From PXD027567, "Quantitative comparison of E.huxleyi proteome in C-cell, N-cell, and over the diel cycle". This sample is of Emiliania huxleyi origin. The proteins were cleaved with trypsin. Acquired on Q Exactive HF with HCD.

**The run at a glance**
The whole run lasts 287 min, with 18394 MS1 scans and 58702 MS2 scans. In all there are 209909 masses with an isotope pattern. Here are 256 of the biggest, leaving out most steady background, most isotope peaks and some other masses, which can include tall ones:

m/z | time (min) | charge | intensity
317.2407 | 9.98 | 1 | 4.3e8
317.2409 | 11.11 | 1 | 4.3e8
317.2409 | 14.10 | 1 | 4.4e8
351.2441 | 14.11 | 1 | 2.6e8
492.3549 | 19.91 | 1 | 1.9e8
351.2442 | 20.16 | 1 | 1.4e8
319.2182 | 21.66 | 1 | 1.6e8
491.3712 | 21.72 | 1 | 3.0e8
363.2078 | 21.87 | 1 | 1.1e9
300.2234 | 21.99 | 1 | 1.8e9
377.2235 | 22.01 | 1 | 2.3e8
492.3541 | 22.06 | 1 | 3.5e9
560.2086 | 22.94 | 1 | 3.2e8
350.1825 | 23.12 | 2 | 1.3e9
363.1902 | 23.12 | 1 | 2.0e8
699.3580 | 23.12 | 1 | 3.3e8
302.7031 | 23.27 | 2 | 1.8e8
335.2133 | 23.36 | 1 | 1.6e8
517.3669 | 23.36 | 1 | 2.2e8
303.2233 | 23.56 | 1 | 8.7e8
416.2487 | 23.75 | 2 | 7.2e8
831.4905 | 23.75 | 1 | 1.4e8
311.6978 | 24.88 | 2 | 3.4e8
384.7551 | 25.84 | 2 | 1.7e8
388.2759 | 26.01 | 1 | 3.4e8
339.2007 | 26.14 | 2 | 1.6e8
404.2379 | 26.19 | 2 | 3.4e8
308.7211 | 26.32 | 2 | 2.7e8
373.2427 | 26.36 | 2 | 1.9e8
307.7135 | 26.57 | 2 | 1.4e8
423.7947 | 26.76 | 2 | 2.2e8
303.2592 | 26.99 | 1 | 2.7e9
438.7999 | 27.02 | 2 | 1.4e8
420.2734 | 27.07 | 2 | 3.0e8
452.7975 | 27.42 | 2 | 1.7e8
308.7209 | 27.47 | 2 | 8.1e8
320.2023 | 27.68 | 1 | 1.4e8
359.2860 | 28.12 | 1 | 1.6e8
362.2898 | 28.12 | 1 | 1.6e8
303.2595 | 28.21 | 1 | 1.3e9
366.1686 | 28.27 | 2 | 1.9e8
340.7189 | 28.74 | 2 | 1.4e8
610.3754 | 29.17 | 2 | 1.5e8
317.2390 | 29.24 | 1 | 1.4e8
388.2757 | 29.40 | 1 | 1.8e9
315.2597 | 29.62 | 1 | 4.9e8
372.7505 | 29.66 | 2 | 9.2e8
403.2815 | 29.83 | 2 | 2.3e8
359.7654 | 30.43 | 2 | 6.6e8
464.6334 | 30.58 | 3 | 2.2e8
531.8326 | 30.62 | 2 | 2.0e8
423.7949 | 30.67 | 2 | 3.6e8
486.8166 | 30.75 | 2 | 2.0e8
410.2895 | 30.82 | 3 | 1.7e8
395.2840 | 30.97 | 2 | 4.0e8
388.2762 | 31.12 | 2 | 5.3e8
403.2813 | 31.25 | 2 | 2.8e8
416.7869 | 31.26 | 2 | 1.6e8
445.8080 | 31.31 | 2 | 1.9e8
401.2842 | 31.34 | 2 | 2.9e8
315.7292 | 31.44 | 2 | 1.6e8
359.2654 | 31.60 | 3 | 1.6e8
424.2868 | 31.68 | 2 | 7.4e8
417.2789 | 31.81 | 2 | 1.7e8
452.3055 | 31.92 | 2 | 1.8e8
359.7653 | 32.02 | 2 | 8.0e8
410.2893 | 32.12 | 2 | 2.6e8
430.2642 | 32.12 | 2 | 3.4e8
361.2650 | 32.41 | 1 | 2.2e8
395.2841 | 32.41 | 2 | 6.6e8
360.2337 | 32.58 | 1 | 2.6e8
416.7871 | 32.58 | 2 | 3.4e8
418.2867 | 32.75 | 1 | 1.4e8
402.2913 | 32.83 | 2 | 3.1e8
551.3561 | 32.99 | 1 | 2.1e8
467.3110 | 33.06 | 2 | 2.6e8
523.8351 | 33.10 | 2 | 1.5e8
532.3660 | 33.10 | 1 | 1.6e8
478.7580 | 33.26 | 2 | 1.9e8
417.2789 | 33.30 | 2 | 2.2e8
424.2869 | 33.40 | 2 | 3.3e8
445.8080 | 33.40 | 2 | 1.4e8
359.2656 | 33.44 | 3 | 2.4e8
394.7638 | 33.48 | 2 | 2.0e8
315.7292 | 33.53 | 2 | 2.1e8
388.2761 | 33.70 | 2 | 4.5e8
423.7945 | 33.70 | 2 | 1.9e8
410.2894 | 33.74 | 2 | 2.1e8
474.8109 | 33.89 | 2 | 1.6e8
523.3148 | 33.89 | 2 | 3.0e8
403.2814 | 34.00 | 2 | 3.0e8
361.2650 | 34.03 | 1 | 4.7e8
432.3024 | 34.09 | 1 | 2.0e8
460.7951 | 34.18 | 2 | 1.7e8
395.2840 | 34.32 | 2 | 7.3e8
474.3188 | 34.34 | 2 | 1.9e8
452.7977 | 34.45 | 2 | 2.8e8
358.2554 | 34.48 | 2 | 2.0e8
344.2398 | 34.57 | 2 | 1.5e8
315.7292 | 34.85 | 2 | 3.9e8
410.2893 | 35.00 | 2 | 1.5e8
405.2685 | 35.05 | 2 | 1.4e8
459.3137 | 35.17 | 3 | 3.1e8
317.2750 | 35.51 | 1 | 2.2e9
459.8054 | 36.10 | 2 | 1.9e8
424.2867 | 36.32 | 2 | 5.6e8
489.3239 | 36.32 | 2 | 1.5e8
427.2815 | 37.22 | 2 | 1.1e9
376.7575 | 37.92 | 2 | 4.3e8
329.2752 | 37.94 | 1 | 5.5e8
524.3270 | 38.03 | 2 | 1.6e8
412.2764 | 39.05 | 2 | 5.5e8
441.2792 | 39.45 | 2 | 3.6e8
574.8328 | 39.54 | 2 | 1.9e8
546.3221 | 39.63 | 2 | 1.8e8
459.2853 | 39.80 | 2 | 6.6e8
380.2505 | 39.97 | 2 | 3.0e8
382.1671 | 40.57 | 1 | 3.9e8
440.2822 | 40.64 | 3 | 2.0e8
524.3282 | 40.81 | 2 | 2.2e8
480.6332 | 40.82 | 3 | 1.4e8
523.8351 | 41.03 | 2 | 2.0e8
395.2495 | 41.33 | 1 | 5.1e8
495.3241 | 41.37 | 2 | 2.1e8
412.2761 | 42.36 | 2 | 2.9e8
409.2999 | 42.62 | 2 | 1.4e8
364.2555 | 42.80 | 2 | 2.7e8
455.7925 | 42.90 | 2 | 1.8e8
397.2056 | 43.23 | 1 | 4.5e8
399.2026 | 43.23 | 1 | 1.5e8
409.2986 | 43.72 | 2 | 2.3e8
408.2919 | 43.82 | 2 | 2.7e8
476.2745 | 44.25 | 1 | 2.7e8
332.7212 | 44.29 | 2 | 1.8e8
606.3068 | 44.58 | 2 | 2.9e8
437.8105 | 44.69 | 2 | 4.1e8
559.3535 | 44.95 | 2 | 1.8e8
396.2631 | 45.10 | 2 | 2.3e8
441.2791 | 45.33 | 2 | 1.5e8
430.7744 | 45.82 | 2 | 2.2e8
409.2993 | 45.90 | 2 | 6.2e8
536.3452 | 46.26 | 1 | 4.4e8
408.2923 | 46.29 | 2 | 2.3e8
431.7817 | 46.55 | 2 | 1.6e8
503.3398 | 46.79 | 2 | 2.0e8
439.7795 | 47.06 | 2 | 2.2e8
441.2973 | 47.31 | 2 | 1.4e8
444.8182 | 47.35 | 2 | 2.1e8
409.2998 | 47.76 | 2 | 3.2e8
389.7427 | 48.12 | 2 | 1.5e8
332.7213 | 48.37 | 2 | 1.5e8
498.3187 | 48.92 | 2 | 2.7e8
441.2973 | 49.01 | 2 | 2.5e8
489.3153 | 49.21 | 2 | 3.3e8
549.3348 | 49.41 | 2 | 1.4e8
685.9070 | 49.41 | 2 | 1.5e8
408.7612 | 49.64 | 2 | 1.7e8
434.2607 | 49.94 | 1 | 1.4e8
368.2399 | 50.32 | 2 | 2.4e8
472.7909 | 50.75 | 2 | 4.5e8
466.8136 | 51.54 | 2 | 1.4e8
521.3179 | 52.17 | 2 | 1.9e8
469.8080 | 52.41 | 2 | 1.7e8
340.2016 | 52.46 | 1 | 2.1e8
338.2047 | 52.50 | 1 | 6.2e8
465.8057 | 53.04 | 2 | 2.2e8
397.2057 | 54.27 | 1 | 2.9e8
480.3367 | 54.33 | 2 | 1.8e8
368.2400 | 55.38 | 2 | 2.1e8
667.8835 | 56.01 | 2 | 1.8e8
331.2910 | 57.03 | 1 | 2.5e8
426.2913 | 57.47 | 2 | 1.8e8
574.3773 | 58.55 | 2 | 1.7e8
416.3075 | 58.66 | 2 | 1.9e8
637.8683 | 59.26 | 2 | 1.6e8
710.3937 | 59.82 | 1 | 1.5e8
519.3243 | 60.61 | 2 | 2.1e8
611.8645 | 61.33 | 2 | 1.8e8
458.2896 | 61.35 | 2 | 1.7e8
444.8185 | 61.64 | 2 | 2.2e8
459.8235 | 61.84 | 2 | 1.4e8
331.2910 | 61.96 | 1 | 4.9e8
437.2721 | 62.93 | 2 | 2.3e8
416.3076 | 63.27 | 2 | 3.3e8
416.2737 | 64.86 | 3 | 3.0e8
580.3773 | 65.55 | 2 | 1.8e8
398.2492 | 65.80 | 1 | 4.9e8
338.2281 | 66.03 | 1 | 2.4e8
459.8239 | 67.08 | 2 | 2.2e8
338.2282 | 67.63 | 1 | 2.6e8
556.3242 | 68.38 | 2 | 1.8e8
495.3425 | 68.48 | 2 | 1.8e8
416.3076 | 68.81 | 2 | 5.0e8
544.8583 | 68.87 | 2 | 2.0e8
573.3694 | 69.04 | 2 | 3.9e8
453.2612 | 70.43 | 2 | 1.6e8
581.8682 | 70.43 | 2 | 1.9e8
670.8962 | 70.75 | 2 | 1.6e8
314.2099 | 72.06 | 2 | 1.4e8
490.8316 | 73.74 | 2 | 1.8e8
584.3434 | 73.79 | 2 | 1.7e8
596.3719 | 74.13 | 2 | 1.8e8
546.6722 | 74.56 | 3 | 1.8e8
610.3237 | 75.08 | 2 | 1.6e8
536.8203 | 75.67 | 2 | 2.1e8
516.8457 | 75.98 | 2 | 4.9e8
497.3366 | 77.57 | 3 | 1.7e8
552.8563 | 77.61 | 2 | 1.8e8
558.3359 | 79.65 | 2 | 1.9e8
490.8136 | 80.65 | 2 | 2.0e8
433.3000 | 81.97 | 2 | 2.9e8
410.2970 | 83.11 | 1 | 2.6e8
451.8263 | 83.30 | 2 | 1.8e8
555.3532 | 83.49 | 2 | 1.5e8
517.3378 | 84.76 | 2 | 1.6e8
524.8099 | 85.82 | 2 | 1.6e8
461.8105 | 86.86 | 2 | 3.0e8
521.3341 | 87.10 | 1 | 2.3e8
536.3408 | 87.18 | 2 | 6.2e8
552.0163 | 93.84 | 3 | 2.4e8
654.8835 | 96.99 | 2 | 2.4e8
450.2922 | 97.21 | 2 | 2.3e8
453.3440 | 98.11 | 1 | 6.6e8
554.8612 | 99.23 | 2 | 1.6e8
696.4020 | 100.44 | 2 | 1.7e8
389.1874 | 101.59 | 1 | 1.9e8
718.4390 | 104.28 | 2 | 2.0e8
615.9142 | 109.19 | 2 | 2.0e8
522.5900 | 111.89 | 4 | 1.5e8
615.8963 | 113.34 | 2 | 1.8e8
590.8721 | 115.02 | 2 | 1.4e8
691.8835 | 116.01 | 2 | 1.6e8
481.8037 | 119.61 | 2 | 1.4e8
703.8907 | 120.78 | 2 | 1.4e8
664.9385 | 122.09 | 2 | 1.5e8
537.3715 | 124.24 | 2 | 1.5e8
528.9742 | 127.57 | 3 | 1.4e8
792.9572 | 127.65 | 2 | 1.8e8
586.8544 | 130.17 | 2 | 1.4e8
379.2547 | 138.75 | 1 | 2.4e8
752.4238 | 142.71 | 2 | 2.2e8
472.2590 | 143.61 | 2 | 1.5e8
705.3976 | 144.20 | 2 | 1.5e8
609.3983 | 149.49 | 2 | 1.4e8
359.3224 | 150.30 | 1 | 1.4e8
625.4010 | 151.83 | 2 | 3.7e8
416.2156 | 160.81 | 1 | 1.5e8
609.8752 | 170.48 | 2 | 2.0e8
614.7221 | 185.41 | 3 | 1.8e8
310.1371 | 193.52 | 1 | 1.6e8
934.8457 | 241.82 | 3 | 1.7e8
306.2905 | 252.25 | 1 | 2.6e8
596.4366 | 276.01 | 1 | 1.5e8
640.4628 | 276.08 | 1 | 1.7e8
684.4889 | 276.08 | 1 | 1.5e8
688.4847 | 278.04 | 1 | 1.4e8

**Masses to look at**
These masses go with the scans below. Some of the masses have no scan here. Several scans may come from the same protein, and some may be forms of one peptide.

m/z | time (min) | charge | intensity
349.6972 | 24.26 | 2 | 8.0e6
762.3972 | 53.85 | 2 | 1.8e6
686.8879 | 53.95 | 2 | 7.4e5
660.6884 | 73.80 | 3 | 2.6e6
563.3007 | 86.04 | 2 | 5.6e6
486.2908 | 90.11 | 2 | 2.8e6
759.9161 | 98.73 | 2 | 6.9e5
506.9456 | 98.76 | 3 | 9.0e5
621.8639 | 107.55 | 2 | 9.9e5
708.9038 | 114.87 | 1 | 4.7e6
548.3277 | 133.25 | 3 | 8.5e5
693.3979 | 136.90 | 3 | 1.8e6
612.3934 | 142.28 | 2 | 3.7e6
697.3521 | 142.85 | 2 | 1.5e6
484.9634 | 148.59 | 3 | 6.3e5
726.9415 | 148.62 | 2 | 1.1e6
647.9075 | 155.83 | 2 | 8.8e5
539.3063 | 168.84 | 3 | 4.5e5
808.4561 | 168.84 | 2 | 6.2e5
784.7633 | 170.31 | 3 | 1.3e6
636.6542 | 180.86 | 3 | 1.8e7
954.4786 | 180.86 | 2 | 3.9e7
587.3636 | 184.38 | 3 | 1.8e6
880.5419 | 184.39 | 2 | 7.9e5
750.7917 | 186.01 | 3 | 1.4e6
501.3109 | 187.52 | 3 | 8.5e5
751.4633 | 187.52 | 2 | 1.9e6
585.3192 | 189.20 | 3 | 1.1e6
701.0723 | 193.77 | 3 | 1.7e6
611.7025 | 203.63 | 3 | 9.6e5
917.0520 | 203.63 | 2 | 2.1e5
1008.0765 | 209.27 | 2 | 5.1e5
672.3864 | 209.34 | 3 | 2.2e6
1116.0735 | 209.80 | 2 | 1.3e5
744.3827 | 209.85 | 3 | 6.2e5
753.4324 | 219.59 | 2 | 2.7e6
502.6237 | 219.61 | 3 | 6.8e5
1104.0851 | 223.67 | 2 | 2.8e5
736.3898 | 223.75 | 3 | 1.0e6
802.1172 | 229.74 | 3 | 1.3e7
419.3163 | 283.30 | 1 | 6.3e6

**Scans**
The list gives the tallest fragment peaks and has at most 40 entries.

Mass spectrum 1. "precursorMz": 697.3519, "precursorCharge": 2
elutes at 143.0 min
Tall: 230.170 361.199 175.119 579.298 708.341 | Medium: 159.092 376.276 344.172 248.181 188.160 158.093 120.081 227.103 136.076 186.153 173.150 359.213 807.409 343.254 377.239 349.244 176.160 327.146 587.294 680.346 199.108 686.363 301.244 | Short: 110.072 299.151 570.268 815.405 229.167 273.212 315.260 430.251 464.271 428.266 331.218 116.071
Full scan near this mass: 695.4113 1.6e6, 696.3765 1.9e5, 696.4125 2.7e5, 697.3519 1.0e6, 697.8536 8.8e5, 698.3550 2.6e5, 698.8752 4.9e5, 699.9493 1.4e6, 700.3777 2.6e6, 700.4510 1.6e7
First choice: [TMT6plex]-FSDEVPEWR [confident]
Peak identities:
ion	m/z
immonium F	120.081
y1-NH3	158.093
immonium W	159.092
y1	175.119
int(PE-CO)	199.108
int(PE)	227.103
whole tag	230.170
y2-NH3	344.172
a1	349.244
y2	361.199
b1	377.239
b2	464.271
y4-NH3	570.268
b3	579.298
y4	587.294
a4	680.346
y5	686.363
b4	708.341
b5	807.409
y6	815.405

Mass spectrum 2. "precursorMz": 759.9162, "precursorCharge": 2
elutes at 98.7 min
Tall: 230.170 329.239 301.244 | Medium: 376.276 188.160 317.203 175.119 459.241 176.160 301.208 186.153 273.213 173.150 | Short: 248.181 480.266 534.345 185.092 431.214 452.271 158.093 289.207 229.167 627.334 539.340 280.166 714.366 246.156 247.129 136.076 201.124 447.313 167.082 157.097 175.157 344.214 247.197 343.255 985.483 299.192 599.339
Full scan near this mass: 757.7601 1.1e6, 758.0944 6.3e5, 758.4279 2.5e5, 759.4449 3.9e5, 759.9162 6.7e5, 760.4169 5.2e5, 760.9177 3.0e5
First choice: [TMT6plex]-SYFSAAESAK[TMT6plex] [confident]
Peak identities:
ion	m/z
immonium Y	136.076
whole tag	230.170
a1	289.207
b1	317.203
y1	376.276
y2	447.313
a2	452.271
b2	480.266
y3	534.345
a3	599.339
b3	627.334
b4	714.366
b7	985.483

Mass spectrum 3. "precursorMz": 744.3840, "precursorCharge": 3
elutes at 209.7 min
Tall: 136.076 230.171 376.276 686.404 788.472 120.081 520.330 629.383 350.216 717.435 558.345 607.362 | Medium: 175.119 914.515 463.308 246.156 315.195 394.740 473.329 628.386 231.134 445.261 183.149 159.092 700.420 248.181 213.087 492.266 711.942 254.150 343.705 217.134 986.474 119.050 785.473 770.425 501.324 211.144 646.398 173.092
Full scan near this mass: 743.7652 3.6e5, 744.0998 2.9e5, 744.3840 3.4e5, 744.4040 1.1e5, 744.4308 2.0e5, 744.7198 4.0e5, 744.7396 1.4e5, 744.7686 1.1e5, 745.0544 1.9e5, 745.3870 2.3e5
First choice: [TMT6plex]-GSALAGVEYAPPFGYFEAR [confident]
Peak identities:
ion	m/z
immonium F	120.081
immonium Y	136.076
y1	175.119
whole tag	230.171
y2	246.156
b3	445.261
b4	558.345
b5	629.383
b6	686.404
b7	785.473
b8	914.515
y8	986.474

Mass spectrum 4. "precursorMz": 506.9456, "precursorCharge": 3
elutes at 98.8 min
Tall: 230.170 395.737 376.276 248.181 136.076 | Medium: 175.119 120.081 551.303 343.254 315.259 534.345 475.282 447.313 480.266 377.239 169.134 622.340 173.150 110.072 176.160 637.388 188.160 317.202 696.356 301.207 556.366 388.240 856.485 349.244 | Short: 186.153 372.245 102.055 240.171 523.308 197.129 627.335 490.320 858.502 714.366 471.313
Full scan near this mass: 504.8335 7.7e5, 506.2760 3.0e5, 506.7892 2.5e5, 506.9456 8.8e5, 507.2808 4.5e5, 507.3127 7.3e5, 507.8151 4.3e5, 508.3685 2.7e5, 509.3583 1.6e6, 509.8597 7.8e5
The same neutral mass as scan 2, in a different charge state and at about the same time. The peaks in common include that scan's b1, b2, b3, b4, y1, y2 and y3.
First choice: [TMT6plex]-SYFSAAESAK[TMT6plex] [confident]
Peak identities:
ion	m/z
immonium E	102.055
immonium F	120.081
immonium Y	136.076
whole tag	230.170
b1	317.202
y1	376.276
y2	447.313
b2	480.266
y3	534.345
b3	627.335
b4-H2O	696.356
b4	714.366

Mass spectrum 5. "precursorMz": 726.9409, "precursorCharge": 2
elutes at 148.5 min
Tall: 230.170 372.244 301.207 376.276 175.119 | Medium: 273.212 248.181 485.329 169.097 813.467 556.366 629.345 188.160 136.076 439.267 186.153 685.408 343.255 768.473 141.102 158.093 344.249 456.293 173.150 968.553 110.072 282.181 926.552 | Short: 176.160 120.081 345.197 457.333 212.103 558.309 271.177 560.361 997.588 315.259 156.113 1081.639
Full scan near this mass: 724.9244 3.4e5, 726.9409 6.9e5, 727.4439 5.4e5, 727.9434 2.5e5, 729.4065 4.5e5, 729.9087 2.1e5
First choice: [TMT6plex]-AALAEAGLAPALR [confident]
Peak identities:
ion	m/z
int(AP-CO)	141.102
y1-NH3	158.093
int(AP)	169.097
y1	175.119
whole tag	230.170
y2-NH3	271.177
a1	273.212
int(LAP)	282.181
b1	301.207
a2	344.249
b2	372.244
y4-NH3	439.267
y4	456.293
a3	457.333
b3	485.329
b4	556.366
b5	685.408
y8	768.473
b7	813.467
b8	926.552
y10	968.553
b9	997.588
y11	1081.639

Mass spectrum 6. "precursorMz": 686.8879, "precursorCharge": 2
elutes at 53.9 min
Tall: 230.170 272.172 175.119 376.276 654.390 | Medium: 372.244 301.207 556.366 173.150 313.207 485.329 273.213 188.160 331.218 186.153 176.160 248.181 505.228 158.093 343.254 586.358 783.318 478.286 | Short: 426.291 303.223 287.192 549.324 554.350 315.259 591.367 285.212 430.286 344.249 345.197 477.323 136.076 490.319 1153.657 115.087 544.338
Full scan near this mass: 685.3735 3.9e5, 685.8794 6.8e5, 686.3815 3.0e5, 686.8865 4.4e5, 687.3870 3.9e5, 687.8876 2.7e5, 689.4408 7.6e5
First choice: [TMT6plex]-AAIAPVSETER [likely]
Peak identities:
ion	m/z
y1-NH3	158.093
y1	175.119
whole tag	230.170
a1	273.213
b1	301.207
a2	344.249
b2	372.244
b3	485.329
b4	556.366

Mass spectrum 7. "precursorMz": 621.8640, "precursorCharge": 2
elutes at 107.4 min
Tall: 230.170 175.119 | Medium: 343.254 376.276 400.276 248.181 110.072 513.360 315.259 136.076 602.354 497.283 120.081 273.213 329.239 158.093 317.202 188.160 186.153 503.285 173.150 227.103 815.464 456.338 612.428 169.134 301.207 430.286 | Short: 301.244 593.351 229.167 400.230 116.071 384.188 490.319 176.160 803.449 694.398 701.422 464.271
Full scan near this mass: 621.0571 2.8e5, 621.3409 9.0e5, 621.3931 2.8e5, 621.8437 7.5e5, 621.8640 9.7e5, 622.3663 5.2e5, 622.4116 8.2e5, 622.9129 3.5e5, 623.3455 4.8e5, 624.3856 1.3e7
First choice: [TMT6plex]-LC[Carbamidomethyl]VVNPVGR [confident]
Peak identities:
ion	m/z
y1-NH3	158.093
y1	175.119
whole tag	230.170
a1	315.259
b1	343.254
b2	503.285
b3	602.354
b4	701.422
b5	815.464

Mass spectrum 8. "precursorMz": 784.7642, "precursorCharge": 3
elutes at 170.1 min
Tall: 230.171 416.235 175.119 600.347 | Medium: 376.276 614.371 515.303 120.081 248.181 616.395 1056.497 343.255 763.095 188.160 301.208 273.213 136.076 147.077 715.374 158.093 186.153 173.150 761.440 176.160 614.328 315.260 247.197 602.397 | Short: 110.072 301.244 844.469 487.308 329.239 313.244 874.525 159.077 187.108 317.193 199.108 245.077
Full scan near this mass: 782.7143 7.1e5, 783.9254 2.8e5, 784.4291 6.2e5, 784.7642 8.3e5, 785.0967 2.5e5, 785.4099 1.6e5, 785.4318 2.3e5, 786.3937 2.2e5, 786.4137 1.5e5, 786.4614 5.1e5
First choice: [TMT6plex]-ADVVFLK[TMT6plex]PEDDLM[Oxidation]SAAR picked at isotope +1 [confident]
Peak identities:
ion	m/z
immonium F	120.081
y1-NH3	158.093
y1	175.119
whole tag	230.171
a1	273.213
b1	301.208
y3	317.193
b2	416.235
a3	487.308
b3	515.303
y6-CH4SO	600.347
b4	614.371
b7++	616.395
y7-CH4SO	715.374
b5	761.440
precursor-CH4SO+++	763.095
b11++	844.469
b6	874.525
y10-CH4SO	1056.497

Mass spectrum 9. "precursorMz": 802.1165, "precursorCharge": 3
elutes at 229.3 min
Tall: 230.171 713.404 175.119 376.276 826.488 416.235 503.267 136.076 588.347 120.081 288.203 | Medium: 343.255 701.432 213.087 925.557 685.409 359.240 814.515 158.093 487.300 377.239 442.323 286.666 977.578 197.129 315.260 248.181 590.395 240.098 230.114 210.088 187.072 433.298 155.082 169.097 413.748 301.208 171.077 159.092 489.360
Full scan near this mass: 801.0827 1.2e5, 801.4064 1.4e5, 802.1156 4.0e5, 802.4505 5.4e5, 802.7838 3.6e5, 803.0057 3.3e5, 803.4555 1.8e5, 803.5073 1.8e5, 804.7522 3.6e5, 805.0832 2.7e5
First choice: [TMT6plex]-ADSPLLVGSTEQYILTQALR [confident]
Peak identities:
ion	m/z
immonium Y	136.076
y1-NH3	158.093
y1	175.119
int(TQ)	230.114
whole tag	230.171
y2	288.203
b1	301.208
y3	359.240
b2	416.235
y4	487.300
b3	503.267
y5	588.347
a5	685.409
y6	701.432
b5	713.404
y7	814.515
b6	826.488
b7	925.557
y8	977.578

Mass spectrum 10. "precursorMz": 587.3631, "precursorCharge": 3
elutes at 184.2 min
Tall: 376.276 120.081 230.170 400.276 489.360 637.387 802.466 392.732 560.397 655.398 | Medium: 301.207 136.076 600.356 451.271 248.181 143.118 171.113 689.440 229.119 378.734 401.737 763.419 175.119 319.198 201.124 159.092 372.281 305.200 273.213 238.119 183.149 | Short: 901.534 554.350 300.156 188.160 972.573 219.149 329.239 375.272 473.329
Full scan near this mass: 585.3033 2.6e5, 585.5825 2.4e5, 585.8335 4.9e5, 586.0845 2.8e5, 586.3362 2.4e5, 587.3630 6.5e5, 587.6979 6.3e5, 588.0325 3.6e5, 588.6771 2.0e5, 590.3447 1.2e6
First choice: [TMT6plex]-AVPGTFVAVEAIK[TMT6plex] [confident]
Peak identities:
ion	m/z
immonium F	120.081
int(VA-CO)	143.118
int(VA)	171.113
int(VE-CO)	201.124
int(VE)	229.119
whole tag	230.170
a1	273.213
int(AVE)	300.156
b1	301.207
a2	372.281
y1	376.276
b2	400.276
y2	489.360
b4	554.350
y3	560.397
b5-H2O	637.387
b5	655.398
y4	689.440
b6	802.466
b7	901.534
b8	972.573

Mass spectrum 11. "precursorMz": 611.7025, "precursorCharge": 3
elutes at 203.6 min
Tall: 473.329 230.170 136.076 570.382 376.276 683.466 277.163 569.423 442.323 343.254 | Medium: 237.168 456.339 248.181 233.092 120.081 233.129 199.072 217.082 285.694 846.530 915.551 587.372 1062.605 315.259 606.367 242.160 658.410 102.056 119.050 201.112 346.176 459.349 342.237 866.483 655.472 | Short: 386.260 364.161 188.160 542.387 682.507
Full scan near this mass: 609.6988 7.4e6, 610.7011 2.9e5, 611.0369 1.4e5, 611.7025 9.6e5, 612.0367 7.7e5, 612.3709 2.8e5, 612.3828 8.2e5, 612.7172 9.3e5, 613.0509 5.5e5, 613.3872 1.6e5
First choice: [TMT6plex]-LVQLYSELANPK[TMT6plex] [confident]
Peak identities:
ion	m/z
immonium E	102.056
immonium Y	136.076
int(SE-H2O)	199.072
int(SE)	217.082
whole tag	230.170
y2++	237.168
a1	315.259
b1	343.254
y1	376.276
b2	442.323
y2	473.329
a3	542.387
b3	570.382
y3	587.372
a4	655.472
y4	658.410
b4	683.466
b5	846.530
b6-H2O	915.551
b7	1062.605

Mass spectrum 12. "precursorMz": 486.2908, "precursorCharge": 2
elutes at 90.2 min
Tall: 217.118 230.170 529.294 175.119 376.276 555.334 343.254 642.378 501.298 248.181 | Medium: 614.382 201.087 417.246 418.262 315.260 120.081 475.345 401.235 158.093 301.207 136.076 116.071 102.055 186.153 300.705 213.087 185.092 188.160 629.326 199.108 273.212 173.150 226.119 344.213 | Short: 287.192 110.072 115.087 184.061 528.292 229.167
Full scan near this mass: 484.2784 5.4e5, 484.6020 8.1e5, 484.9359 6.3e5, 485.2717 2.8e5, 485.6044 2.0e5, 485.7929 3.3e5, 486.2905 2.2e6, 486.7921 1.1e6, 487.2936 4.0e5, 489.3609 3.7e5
First choice: no confident match

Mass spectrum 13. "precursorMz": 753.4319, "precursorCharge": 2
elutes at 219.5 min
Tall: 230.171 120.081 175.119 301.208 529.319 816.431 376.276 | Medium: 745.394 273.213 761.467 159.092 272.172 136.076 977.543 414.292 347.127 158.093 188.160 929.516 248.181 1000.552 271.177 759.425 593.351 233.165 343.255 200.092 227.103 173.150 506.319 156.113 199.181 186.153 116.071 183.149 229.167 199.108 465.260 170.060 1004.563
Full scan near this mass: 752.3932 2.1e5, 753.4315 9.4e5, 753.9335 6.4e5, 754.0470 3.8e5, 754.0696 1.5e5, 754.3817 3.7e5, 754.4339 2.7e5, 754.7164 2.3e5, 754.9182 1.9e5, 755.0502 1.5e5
First choice: [TMT6plex]-ALDTDALAAFLR [confident]
Peak identities:
ion	m/z
immonium F	120.081
y1-NH3	158.093
y1	175.119
whole tag	230.171
y2-NH3	271.177
a1	273.213
b1	301.208
b2	414.292
b3	529.319
b5	745.394
y7	761.467
b6	816.431
b7	929.516
y9	977.543
b8	1000.552

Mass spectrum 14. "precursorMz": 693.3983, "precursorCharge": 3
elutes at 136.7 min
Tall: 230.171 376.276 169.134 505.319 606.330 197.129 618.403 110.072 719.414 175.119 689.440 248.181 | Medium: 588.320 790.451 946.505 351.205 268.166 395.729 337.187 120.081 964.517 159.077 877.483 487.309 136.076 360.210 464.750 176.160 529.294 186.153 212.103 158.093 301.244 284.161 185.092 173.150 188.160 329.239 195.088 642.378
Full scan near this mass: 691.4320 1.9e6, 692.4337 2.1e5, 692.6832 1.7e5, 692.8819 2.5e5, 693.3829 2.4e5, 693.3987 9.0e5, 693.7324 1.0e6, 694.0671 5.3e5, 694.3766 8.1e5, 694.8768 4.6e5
First choice: [TMT6plex]-TSSTIASSPVASAALEK[TMT6plex] [confident]
Peak identities:
ion	m/z
int(AS)	159.077
int(PV-CO)	169.134
int(SP)	185.092
int(PV)	197.129
whole tag	230.171
int(PVA)	268.166
int(SPV)	284.161
y1	376.276
y2-H2O	487.309
y2	505.319
b4-H2O	588.320
b4	606.330
y3	618.403
y4	689.440
b5	719.414
b6	790.451
b7	877.483
b8-H2O	946.505
b8	964.517

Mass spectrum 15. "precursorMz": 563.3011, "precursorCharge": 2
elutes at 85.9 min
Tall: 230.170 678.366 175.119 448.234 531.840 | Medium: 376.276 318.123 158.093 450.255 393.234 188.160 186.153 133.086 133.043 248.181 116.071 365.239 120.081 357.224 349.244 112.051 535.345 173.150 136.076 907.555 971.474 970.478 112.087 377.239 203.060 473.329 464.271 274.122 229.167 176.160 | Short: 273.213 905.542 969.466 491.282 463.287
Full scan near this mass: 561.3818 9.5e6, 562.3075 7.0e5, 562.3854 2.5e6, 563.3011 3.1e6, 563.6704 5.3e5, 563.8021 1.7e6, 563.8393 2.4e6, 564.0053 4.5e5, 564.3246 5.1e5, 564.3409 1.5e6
First choice: unassigned

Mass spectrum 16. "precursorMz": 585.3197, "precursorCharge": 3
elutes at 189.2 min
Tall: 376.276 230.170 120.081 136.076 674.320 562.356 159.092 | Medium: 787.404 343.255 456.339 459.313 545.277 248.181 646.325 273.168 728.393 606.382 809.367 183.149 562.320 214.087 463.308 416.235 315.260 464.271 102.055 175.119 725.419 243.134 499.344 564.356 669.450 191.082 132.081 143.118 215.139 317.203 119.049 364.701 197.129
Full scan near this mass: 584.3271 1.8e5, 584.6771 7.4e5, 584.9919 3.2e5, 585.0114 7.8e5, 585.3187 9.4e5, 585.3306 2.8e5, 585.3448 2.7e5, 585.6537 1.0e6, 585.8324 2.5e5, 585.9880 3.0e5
First choice: [TMT6plex]-GEEEILEYWK[TMT6plex] [confident]
Peak identities:
ion	m/z
immonium E	102.055
immonium Y	136.076
immonium W	159.092
int(EI-CO)	215.139
whole tag	230.170
int(EI)	243.134
y2-NH3++	273.168
y1	376.276
b2	416.235
b3	545.277
y2	562.356
a4	646.325
b4	674.320
y3	725.419
b5	787.404

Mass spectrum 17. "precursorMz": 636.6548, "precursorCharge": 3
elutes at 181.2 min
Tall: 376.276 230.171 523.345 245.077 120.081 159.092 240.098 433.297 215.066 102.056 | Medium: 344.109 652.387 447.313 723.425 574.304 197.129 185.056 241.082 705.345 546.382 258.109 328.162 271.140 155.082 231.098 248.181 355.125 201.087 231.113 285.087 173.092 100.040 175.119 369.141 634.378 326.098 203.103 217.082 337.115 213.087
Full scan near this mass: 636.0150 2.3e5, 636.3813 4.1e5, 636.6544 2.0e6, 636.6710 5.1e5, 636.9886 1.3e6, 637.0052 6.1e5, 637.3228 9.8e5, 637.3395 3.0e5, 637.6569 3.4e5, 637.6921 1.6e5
First choice: [Acetyl]-GDEQLTEEQIAEFK[TMT6plex] [confident]
Peak identities:
ion	m/z
b1	100.040
immonium E	102.056
immonium F	120.081
b2	215.066
whole tag	230.171
b3-H2O	326.098
b3	344.109
y1	376.276
y2	523.345
y3-H2O	634.378
y3	652.387
y4	723.425

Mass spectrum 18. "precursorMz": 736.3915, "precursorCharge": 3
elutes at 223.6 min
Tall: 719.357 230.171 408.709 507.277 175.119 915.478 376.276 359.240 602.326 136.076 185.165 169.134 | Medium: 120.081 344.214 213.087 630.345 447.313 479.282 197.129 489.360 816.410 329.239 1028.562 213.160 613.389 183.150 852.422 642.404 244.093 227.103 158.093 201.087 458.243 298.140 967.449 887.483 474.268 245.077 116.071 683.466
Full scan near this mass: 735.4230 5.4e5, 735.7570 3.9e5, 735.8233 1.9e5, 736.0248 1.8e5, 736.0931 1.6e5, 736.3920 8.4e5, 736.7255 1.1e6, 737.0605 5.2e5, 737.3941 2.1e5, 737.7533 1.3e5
First choice: [TMT6plex]-NYPDPVLVIDSYGADALR [confident]
Peak identities:
ion	m/z
immonium Y	136.076
y1-NH3	158.093
int(PV-CO)	169.134
y1	175.119
int(VL-CO)	185.165
int(PV)	197.129
int(PD)	213.087
int(VL)	213.160
whole tag	230.171
int(GAD)	244.093
b1	344.214
y3	359.240
y4	474.268
a2	479.282
b2	507.277
y6	602.326
b4	719.357
b5	816.410
y8	852.422
a6	887.483
b6	915.478
y9	967.449
b7	1028.562

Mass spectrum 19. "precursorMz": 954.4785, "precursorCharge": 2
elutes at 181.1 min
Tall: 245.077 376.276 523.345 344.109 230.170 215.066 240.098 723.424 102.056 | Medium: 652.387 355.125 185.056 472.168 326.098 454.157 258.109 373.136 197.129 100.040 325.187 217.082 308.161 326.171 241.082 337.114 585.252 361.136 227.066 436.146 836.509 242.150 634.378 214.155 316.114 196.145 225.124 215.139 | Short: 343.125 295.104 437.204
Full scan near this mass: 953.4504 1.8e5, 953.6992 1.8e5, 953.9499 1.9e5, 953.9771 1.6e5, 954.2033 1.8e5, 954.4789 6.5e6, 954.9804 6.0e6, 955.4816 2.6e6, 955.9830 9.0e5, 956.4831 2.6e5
Same neutral mass as scan 17, in a different charge state and at about the same time. Recurring here: that scan's b1, b2, b3, y1, y2, y3 and y4.
First choice: [Acetyl]-GDEQLTEEQIAEFK[TMT6plex] [confident]
Peak identities:
ion	m/z
b1	100.040
immonium E	102.056
int(LT-H2O)	197.129
int(QL-CO)	214.155
b2	215.066
int(LT)	215.139
int(DE-CO)	217.082
int(DE-H2O)	227.066
whole tag	230.170
int(EQ-H2O)	240.098
int(QL)	242.150
int(DE)	245.077
int(EQ)	258.109
a3	316.114
b3-H2O	326.098
b3	344.109
int(DEQ-H2O)	355.125
int(DEQ)	373.136
y1	376.276
b4-H2O	454.157
b4	472.168
y2	523.345
b5	585.252
y3-H2O	634.378
y3	652.387
y4	723.424
y5	836.509

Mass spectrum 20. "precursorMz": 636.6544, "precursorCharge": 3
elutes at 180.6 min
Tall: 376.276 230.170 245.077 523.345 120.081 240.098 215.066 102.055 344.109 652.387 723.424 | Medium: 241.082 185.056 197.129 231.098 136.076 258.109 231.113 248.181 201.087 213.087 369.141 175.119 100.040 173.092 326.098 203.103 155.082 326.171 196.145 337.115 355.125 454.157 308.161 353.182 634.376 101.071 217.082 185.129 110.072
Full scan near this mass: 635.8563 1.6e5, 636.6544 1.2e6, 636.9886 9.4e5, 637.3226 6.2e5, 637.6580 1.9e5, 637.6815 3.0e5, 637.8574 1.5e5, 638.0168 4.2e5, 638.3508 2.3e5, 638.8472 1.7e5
The same neutral mass as scan 19, in a different charge state. Recurring here: that scan's b1, b2, b3, y1, y2, y3 and y4.
First choice: [Acetyl]-GDEQLTEEQIAEFK[TMT6plex] [confident]
Peak identities:
ion	m/z
b1	100.040
immonium Q	101.071
immonium E	102.055
immonium F	120.081
int(AE-CO)	173.092
int(IA)	185.129
int(AE)	201.087
int(TE-CO)	203.103
int(TE-H2O)	213.087
b2	215.066
int(DE-CO)	217.082
whole tag	230.170
int(TE)	231.098
int(EQ-H2O)	240.098
int(DE)	245.077
int(EQ)	258.109
b3-H2O	326.098
b3	344.109
y1	376.276
b4-H2O	454.157
y2	523.345
y3-H2O	634.376
y3	652.387
y4	723.424

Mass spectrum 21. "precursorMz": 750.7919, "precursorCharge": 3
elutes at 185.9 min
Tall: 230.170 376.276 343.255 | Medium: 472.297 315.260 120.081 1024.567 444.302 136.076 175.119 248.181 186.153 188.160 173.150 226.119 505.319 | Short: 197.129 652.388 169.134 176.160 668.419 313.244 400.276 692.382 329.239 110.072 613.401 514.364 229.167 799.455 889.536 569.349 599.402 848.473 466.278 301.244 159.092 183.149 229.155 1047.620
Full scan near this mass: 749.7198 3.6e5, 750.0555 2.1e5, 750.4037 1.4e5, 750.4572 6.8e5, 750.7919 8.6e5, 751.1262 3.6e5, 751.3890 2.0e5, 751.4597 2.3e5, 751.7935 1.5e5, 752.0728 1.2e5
First choice: no peptide assigned

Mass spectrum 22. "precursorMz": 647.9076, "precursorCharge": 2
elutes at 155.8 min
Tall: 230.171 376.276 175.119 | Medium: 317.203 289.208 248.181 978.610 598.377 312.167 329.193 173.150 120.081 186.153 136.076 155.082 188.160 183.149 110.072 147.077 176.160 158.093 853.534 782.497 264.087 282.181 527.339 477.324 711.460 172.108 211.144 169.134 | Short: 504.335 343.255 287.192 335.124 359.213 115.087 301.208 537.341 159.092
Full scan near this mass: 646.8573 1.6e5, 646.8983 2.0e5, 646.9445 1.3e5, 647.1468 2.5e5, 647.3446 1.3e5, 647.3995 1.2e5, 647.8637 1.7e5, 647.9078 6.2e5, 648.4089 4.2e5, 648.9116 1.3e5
First choice: [TMT6plex]-SPLALAALPGR [confident]
Peak identities:
ion	m/z
y1-NH3	158.093
y1	175.119
whole tag	230.171
int(PLA)	282.181
a1	289.208
y3-NH3	312.167
b1	317.203
y3	329.193
b3	527.339
int(PLALAA)	537.341
b4	598.377
b5	711.460
b6	782.497
b7	853.534
y10	978.610

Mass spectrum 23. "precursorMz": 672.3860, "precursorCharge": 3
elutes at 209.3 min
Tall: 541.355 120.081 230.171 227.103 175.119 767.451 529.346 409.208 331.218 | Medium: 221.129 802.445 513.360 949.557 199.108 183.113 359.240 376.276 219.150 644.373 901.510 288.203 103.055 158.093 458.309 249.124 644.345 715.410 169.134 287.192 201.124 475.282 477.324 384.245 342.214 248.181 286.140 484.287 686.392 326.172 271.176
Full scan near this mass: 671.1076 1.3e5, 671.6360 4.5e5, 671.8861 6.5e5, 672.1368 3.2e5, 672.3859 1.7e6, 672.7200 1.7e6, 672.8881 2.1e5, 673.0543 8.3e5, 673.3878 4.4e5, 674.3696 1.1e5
First choice: [TMT6plex]-TPLPEVTFVSADAVALR [confident]
Peak identities:
ion	m/z
immonium F	120.081
y1-NH3	158.093
y1	175.119
int(VT-H2O)	183.113
int(PE-CO)	199.108
int(VT)	201.124
int(TF-CO)	221.129
int(PE)	227.103
whole tag	230.171
int(TF)	249.124
y2-NH3	271.176
int(DAV)	286.140
y2	288.203
int(PEV)	326.172
b1	331.218
y3-NH3	342.214
y3	359.240
y4	458.309
a3	513.360
y5	529.346
b3	541.355
y6	644.373
y7	715.410
b5	767.451
y8	802.445
y9	901.510
b7-H2O	949.557

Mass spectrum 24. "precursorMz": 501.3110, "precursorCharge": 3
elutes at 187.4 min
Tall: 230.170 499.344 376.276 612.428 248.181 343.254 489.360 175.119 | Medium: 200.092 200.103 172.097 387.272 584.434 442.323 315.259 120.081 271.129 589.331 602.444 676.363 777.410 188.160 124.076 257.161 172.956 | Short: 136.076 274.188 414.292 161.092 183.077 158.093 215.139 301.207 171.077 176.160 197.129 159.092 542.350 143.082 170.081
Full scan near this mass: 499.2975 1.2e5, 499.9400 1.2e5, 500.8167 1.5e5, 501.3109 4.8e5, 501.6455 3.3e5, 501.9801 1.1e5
First choice: [TMT6plex]-LVGIITSSDIVR [confident]
Peak identities:
ion	m/z
y1-NH3	158.093
y1	175.119
whole tag	230.170
y2-NH3	257.161
y2	274.188
a1	315.259
b1	343.254
y3	387.272
b2	442.323
b3	499.344
a4	584.434
y5	589.331
b4	612.428
y6	676.363
y7	777.410

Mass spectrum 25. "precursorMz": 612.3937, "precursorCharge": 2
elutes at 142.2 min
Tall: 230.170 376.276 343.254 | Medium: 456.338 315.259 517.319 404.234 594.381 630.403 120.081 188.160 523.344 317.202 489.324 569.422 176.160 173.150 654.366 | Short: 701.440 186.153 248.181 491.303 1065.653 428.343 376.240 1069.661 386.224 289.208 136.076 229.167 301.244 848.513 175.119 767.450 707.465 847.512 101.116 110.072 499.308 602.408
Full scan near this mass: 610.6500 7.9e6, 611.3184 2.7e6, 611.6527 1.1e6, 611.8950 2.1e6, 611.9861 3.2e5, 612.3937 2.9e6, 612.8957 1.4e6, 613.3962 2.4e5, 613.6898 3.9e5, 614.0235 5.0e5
First choice: [TMT6plex]-SSLIAFK[TMT6plex] [confident]
Peak identities:
ion	m/z
immonium F	120.081
whole tag	230.170
a1	289.208
b1	317.202
a2	376.240
y1	376.276
b2-H2O	386.224
b2	404.234
a3	489.324
b3-H2O	499.308
b3	517.319
y2	523.344
y3	594.381
a4	602.408
b4	630.403
b5	701.440
y4	707.465
b6	848.513

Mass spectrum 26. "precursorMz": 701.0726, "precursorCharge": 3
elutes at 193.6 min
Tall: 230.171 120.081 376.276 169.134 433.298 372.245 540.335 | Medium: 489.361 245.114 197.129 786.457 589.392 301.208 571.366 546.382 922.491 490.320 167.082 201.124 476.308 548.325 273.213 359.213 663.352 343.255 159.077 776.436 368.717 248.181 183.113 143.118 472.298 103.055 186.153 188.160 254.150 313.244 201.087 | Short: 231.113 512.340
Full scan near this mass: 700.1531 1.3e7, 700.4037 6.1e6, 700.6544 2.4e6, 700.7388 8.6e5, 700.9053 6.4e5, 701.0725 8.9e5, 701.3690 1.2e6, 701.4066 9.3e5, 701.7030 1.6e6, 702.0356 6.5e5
First choice: [TMT6plex]-ILDASGITGAPVLDDGK[TMT6plex] picked at isotope +1 [confident]
Peak identities:
ion	m/z
whole tag	230.171
b1	343.255
y1	376.276
y2	433.298
y3	548.325
b3	571.366
y4	663.352
y5	776.436
b6	786.457

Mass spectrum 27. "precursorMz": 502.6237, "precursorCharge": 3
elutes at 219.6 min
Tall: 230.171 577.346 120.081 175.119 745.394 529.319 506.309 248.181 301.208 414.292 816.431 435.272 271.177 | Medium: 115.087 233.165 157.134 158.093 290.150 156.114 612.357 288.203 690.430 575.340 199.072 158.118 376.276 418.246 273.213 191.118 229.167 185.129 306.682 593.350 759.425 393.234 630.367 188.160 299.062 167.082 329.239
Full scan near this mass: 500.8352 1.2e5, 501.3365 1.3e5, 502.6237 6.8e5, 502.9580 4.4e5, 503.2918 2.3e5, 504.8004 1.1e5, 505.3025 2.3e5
The same neutral mass as scan 13, at another charge and at about the same time. The peaks in common include that scan's b1, b2, b3, b5, b6 and y1.
First choice: [TMT6plex]-ALDTDALAAFLR [confident]
Peak identities:
ion	m/z
immonium F	120.081
int(AL-CO)	157.134
y1-NH3	158.093
y1	175.119
int(AL)	185.129
whole tag	230.171
y2-NH3	271.177
a1	273.213
y2	288.203
int(AAF)	290.150
b1	301.208
b2	414.292
y3-NH3	418.246
y3	435.272
y4	506.309
b3	529.319
y5	577.346
b4-H2O	612.357
b4	630.367
y6	690.430
b5	745.394
b6	816.431

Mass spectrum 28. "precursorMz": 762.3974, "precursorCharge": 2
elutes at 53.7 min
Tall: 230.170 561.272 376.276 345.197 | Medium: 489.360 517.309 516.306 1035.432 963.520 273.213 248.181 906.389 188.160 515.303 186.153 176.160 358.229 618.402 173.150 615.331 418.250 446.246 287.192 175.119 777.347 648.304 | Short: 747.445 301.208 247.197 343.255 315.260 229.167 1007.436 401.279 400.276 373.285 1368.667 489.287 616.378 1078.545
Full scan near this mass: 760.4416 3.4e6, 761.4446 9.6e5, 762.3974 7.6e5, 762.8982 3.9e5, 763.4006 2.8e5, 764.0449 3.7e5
First choice: [TMT6plex]-DTDSEEELK[TMT6plex] [confident]
Peak identities:
ion	m/z
whole tag	230.170
b1	345.197
y1	376.276
a2	418.250
b2	446.246
y2	489.360
b3	561.272
y3	618.402
b4	648.304
y4	747.445
b5	777.347
b6	906.389
y6	963.520
a7	1007.436
b7	1035.432
y7	1078.545

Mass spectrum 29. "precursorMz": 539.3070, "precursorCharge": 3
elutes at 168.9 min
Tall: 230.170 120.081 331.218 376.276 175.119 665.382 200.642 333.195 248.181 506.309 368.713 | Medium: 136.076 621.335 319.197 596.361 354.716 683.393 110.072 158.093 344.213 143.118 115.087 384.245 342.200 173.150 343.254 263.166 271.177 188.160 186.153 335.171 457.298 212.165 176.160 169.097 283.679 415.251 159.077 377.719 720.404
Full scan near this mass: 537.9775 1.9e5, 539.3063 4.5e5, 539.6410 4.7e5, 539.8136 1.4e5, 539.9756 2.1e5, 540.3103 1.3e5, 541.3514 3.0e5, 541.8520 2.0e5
First choice: [TMT6plex]-TPPASAAAVDAFLR [confident]
Peak identities:
ion	m/z
immonium F	120.081
y1-NH3	158.093
y1	175.119
whole tag	230.170
y2-NH3	271.177
b1	331.218
y4	506.309
b4	596.361
y5	621.335
b5-H2O	665.382
b5	683.393
y6	720.404

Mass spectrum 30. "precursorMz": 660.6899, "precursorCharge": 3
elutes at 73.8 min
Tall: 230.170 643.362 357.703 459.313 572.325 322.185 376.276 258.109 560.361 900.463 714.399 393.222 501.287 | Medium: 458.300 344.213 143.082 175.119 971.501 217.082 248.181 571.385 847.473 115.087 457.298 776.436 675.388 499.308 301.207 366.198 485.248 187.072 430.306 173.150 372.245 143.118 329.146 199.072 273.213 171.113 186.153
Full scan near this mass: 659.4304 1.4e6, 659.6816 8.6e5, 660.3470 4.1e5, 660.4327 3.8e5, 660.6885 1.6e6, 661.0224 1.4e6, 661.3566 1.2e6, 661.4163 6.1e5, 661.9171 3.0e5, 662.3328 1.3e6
First choice: [TMT6plex]-AAEAAAVAAAAADEHAALR picked at isotope +1 [likely]
Peak identities:
ion	m/z
y1	175.119
whole tag	230.170
int(AAD)	258.109
a1	273.213
b1	301.207
int(AAAD)	329.146
b2	372.245
int(HAAL)	393.222
b3	501.287
b4	572.325
b5	643.362
b6	714.399

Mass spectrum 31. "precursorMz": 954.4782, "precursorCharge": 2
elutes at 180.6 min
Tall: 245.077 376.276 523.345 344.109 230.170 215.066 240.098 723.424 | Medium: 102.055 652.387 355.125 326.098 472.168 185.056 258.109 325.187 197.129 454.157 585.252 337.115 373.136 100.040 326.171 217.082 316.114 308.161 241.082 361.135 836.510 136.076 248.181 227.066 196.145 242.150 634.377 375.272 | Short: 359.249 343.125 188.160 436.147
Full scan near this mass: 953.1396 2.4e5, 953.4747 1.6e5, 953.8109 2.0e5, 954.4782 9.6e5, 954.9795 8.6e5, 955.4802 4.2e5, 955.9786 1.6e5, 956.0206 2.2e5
The same neutral mass as scan 20, in a different charge state and at about the same time. Shared peaks include that scan's b1, b2, b3, y1, y2, y3 and y4.
First choice: [Acetyl]-GDEQLTEEQIAEFK[TMT6plex] [confident]
Peak identities:
ion	m/z
b1	100.040
immonium E	102.055
b2	215.066
int(DE-CO)	217.082
int(DE-H2O)	227.066
whole tag	230.170
int(EQ-H2O)	240.098
int(QL)	242.150
int(DE)	245.077
int(EQ)	258.109
a3	316.114
b3-H2O	326.098
b3	344.109
int(DEQ-H2O)	355.125
y1-NH3	359.249
int(DEQ)	373.136
y1	376.276
b4-H2O	454.157
b4	472.168
y2	523.345
b5	585.252
y3-H2O	634.377
y3	652.387
y4	723.424
y5	836.510

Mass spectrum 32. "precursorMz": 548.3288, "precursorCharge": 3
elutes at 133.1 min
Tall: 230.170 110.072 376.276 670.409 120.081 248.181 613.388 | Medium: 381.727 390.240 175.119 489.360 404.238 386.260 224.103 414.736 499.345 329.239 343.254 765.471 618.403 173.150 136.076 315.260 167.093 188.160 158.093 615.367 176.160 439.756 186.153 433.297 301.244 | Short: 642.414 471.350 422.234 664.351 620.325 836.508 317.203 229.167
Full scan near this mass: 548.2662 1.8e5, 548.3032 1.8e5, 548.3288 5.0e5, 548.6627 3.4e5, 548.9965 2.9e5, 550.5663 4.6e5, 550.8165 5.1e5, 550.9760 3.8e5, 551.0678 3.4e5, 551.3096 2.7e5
First choice: [TMT6plex]-VGLNGHAFELK[TMT6plex] [confident]
Peak identities:
ion	m/z
immonium H	110.072
immonium F	120.081
whole tag	230.170
a1	301.244
b1	329.239
y1	376.276
b2	386.260
b6++	404.238
b7++	439.756
a3	471.350
y2	489.360
b3	499.345
b4	613.388
y3	618.403
a5	642.414
b5	670.409
y4	765.471
y5	836.508

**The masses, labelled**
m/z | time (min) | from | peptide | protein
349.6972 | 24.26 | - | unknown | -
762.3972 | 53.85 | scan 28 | [TMT6plex]-DTDSEEELK[TMT6plex] | Calmodulin (A0A7S3WEU1)
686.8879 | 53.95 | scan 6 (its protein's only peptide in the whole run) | [TMT6plex]-AAIAPVSETER (uncertain) | IBR domain-containing protein (R1EGH7), if the peptide is right (rests on one peptide)
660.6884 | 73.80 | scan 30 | [TMT6plex]-AAEAAAVAAAAADEHAALR picked at isotope +1 (uncertain) | -
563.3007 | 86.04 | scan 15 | unknown | -
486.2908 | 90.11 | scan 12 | unknown | -
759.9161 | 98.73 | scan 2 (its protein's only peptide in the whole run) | [TMT6plex]-SYFSAAESAK[TMT6plex] | VWFA domain-containing protein (R1DPH1) (rests on one peptide)
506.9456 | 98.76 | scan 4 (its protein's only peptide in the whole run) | [TMT6plex]-SYFSAAESAK[TMT6plex] | VWFA domain-containing protein (R1DPH1) (rests on one peptide)
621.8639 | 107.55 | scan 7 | [TMT6plex]-LC[Carbamidomethyl]VVNPVGR | CBS domain-containing protein (R1DMI0)
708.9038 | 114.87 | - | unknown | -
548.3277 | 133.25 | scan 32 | [TMT6plex]-VGLNGHAFELK[TMT6plex] | isoleucine--tRNA ligase (A0A7S3RI41)
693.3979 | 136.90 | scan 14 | [TMT6plex]-TSSTIASSPVASAALEK[TMT6plex] | Uncharacterized protein (R1D9U7)
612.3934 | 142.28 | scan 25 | [TMT6plex]-SSLIAFK[TMT6plex] | Uncharacterized protein (R1D9U7)
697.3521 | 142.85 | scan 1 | [TMT6plex]-FSDEVPEWR | isoleucine--tRNA ligase (A0A7S3RI41)
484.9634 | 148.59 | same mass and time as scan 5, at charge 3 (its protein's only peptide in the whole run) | [TMT6plex]-AALAEAGLAPALR | Uncharacterized protein (A0A7S3SWP0) (rests on one peptide)
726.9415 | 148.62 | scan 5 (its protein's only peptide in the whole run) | [TMT6plex]-AALAEAGLAPALR | Uncharacterized protein (A0A7S3SWP0) (rests on one peptide)
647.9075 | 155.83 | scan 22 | [TMT6plex]-SPLALAALPGR | 4a-hydroxytetrahydrobiopterin dehydratase (A0A6V2RB80)
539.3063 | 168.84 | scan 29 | [TMT6plex]-TPPASAAAVDAFLR | 4a-hydroxytetrahydrobiopterin dehydratase (A0A6V2RB80)
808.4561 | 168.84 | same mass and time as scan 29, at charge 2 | [TMT6plex]-TPPASAAAVDAFLR | 4a-hydroxytetrahydrobiopterin dehydratase (A0A6V2RB80)
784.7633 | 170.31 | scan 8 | [TMT6plex]-ADVVFLK[TMT6plex]PEDDLM[Oxidation]SAAR picked at isotope +1 | CBS domain-containing protein (R1DMI0)
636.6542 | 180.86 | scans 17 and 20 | [Acetyl]-GDEQLTEEQIAEFK[TMT6plex] | Calmodulin (A0A7S3WEU1)
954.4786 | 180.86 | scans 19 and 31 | [Acetyl]-GDEQLTEEQIAEFK[TMT6plex] | Calmodulin (A0A7S3WEU1)
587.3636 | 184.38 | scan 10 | [TMT6plex]-AVPGTFVAVEAIK[TMT6plex] | isoleucine--tRNA ligase (A0A7S3RI41)
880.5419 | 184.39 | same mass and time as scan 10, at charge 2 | [TMT6plex]-AVPGTFVAVEAIK[TMT6plex] | isoleucine--tRNA ligase (A0A7S3RI41)
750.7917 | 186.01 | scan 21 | unknown | -
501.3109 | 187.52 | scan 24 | [TMT6plex]-LVGIITSSDIVR | CBS domain-containing protein (R1DMI0)
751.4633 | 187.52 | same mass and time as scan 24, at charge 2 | [TMT6plex]-LVGIITSSDIVR | CBS domain-containing protein (R1DMI0)
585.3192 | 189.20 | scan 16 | [TMT6plex]-GEEEILEYWK[TMT6plex] | isoleucine--tRNA ligase (A0A7S3RI41)
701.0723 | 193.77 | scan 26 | [TMT6plex]-ILDASGITGAPVLDDGK[TMT6plex] picked at isotope +1 | CBS domain-containing protein (R1DMI0)
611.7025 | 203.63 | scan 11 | [TMT6plex]-LVQLYSELANPK[TMT6plex] | isoleucine--tRNA ligase (A0A7S3RI41)
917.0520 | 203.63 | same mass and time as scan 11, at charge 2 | [TMT6plex]-LVQLYSELANPK[TMT6plex] | isoleucine--tRNA ligase (A0A7S3RI41)
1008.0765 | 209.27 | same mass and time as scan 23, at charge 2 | [TMT6plex]-TPLPEVTFVSADAVALR | isoleucine--tRNA ligase (A0A7S3RI41)
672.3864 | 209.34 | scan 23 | [TMT6plex]-TPLPEVTFVSADAVALR | isoleucine--tRNA ligase (A0A7S3RI41)
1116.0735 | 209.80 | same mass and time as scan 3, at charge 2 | [TMT6plex]-GSALAGVEYAPPFGYFEAR | isoleucine--tRNA ligase (A0A7S3RI41)
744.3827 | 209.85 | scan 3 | [TMT6plex]-GSALAGVEYAPPFGYFEAR | isoleucine--tRNA ligase (A0A7S3RI41)
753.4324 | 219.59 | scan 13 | [TMT6plex]-ALDTDALAAFLR | isoleucine--tRNA ligase (A0A7S3RI41)
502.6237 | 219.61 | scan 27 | [TMT6plex]-ALDTDALAAFLR | isoleucine--tRNA ligase (A0A7S3RI41)
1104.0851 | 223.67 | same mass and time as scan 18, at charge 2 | [TMT6plex]-NYPDPVLVIDSYGADALR | isoleucine--tRNA ligase (A0A7S3RI41)
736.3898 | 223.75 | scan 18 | [TMT6plex]-NYPDPVLVIDSYGADALR | isoleucine--tRNA ligase (A0A7S3RI41)
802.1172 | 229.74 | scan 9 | [TMT6plex]-ADSPLLVGSTEQYILTQALR | 4a-hydroxytetrahydrobiopterin dehydratase (A0A6V2RB80)
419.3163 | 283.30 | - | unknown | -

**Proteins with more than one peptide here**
- Scans 1, 3, 10, 11, 13, 16, 18, 23, 27 and 32: 9 peptides of isoleucine--tRNA ligase (EHUX00137_LOCUS2678, A0A7S3RI41). These scans cover residues 16-25, 265-276, 293-311, 370-378, 423-435, 619-636, 851-867, 925-936 and 1133-1143 of its 1161 residues.
- Scans 7, 8, 24 and 26: 4 peptides of CBS domain-containing protein (EMIHUDRAFT_440699, R1DMI0). These scans cover residues 67-100 and 179-199 of its 208 residues.
- Scans 9, 22 and 29: 3 peptides of 4a-hydroxytetrahydrobiopterin dehydratase (EHUX00137_LOCUS18164, A0A6V2RB80). These scans cover residues 90-109, 128-138 and 663-676 of its 780 residues.
- Scans 14 and 25: 2 peptides of Uncharacterized protein (EMIHUDRAFT_453643, R1D9U7). These scans cover residues 100-106 and 217-233 of its 259 residues.
- Scans 17, 19, 20, 28 and 31: 2 peptides of Calmodulin (EHUX00137_LOCUS20124, A0A7S3WEU1). These scans cover residues 22-35 and 100-108 of its 170 residues.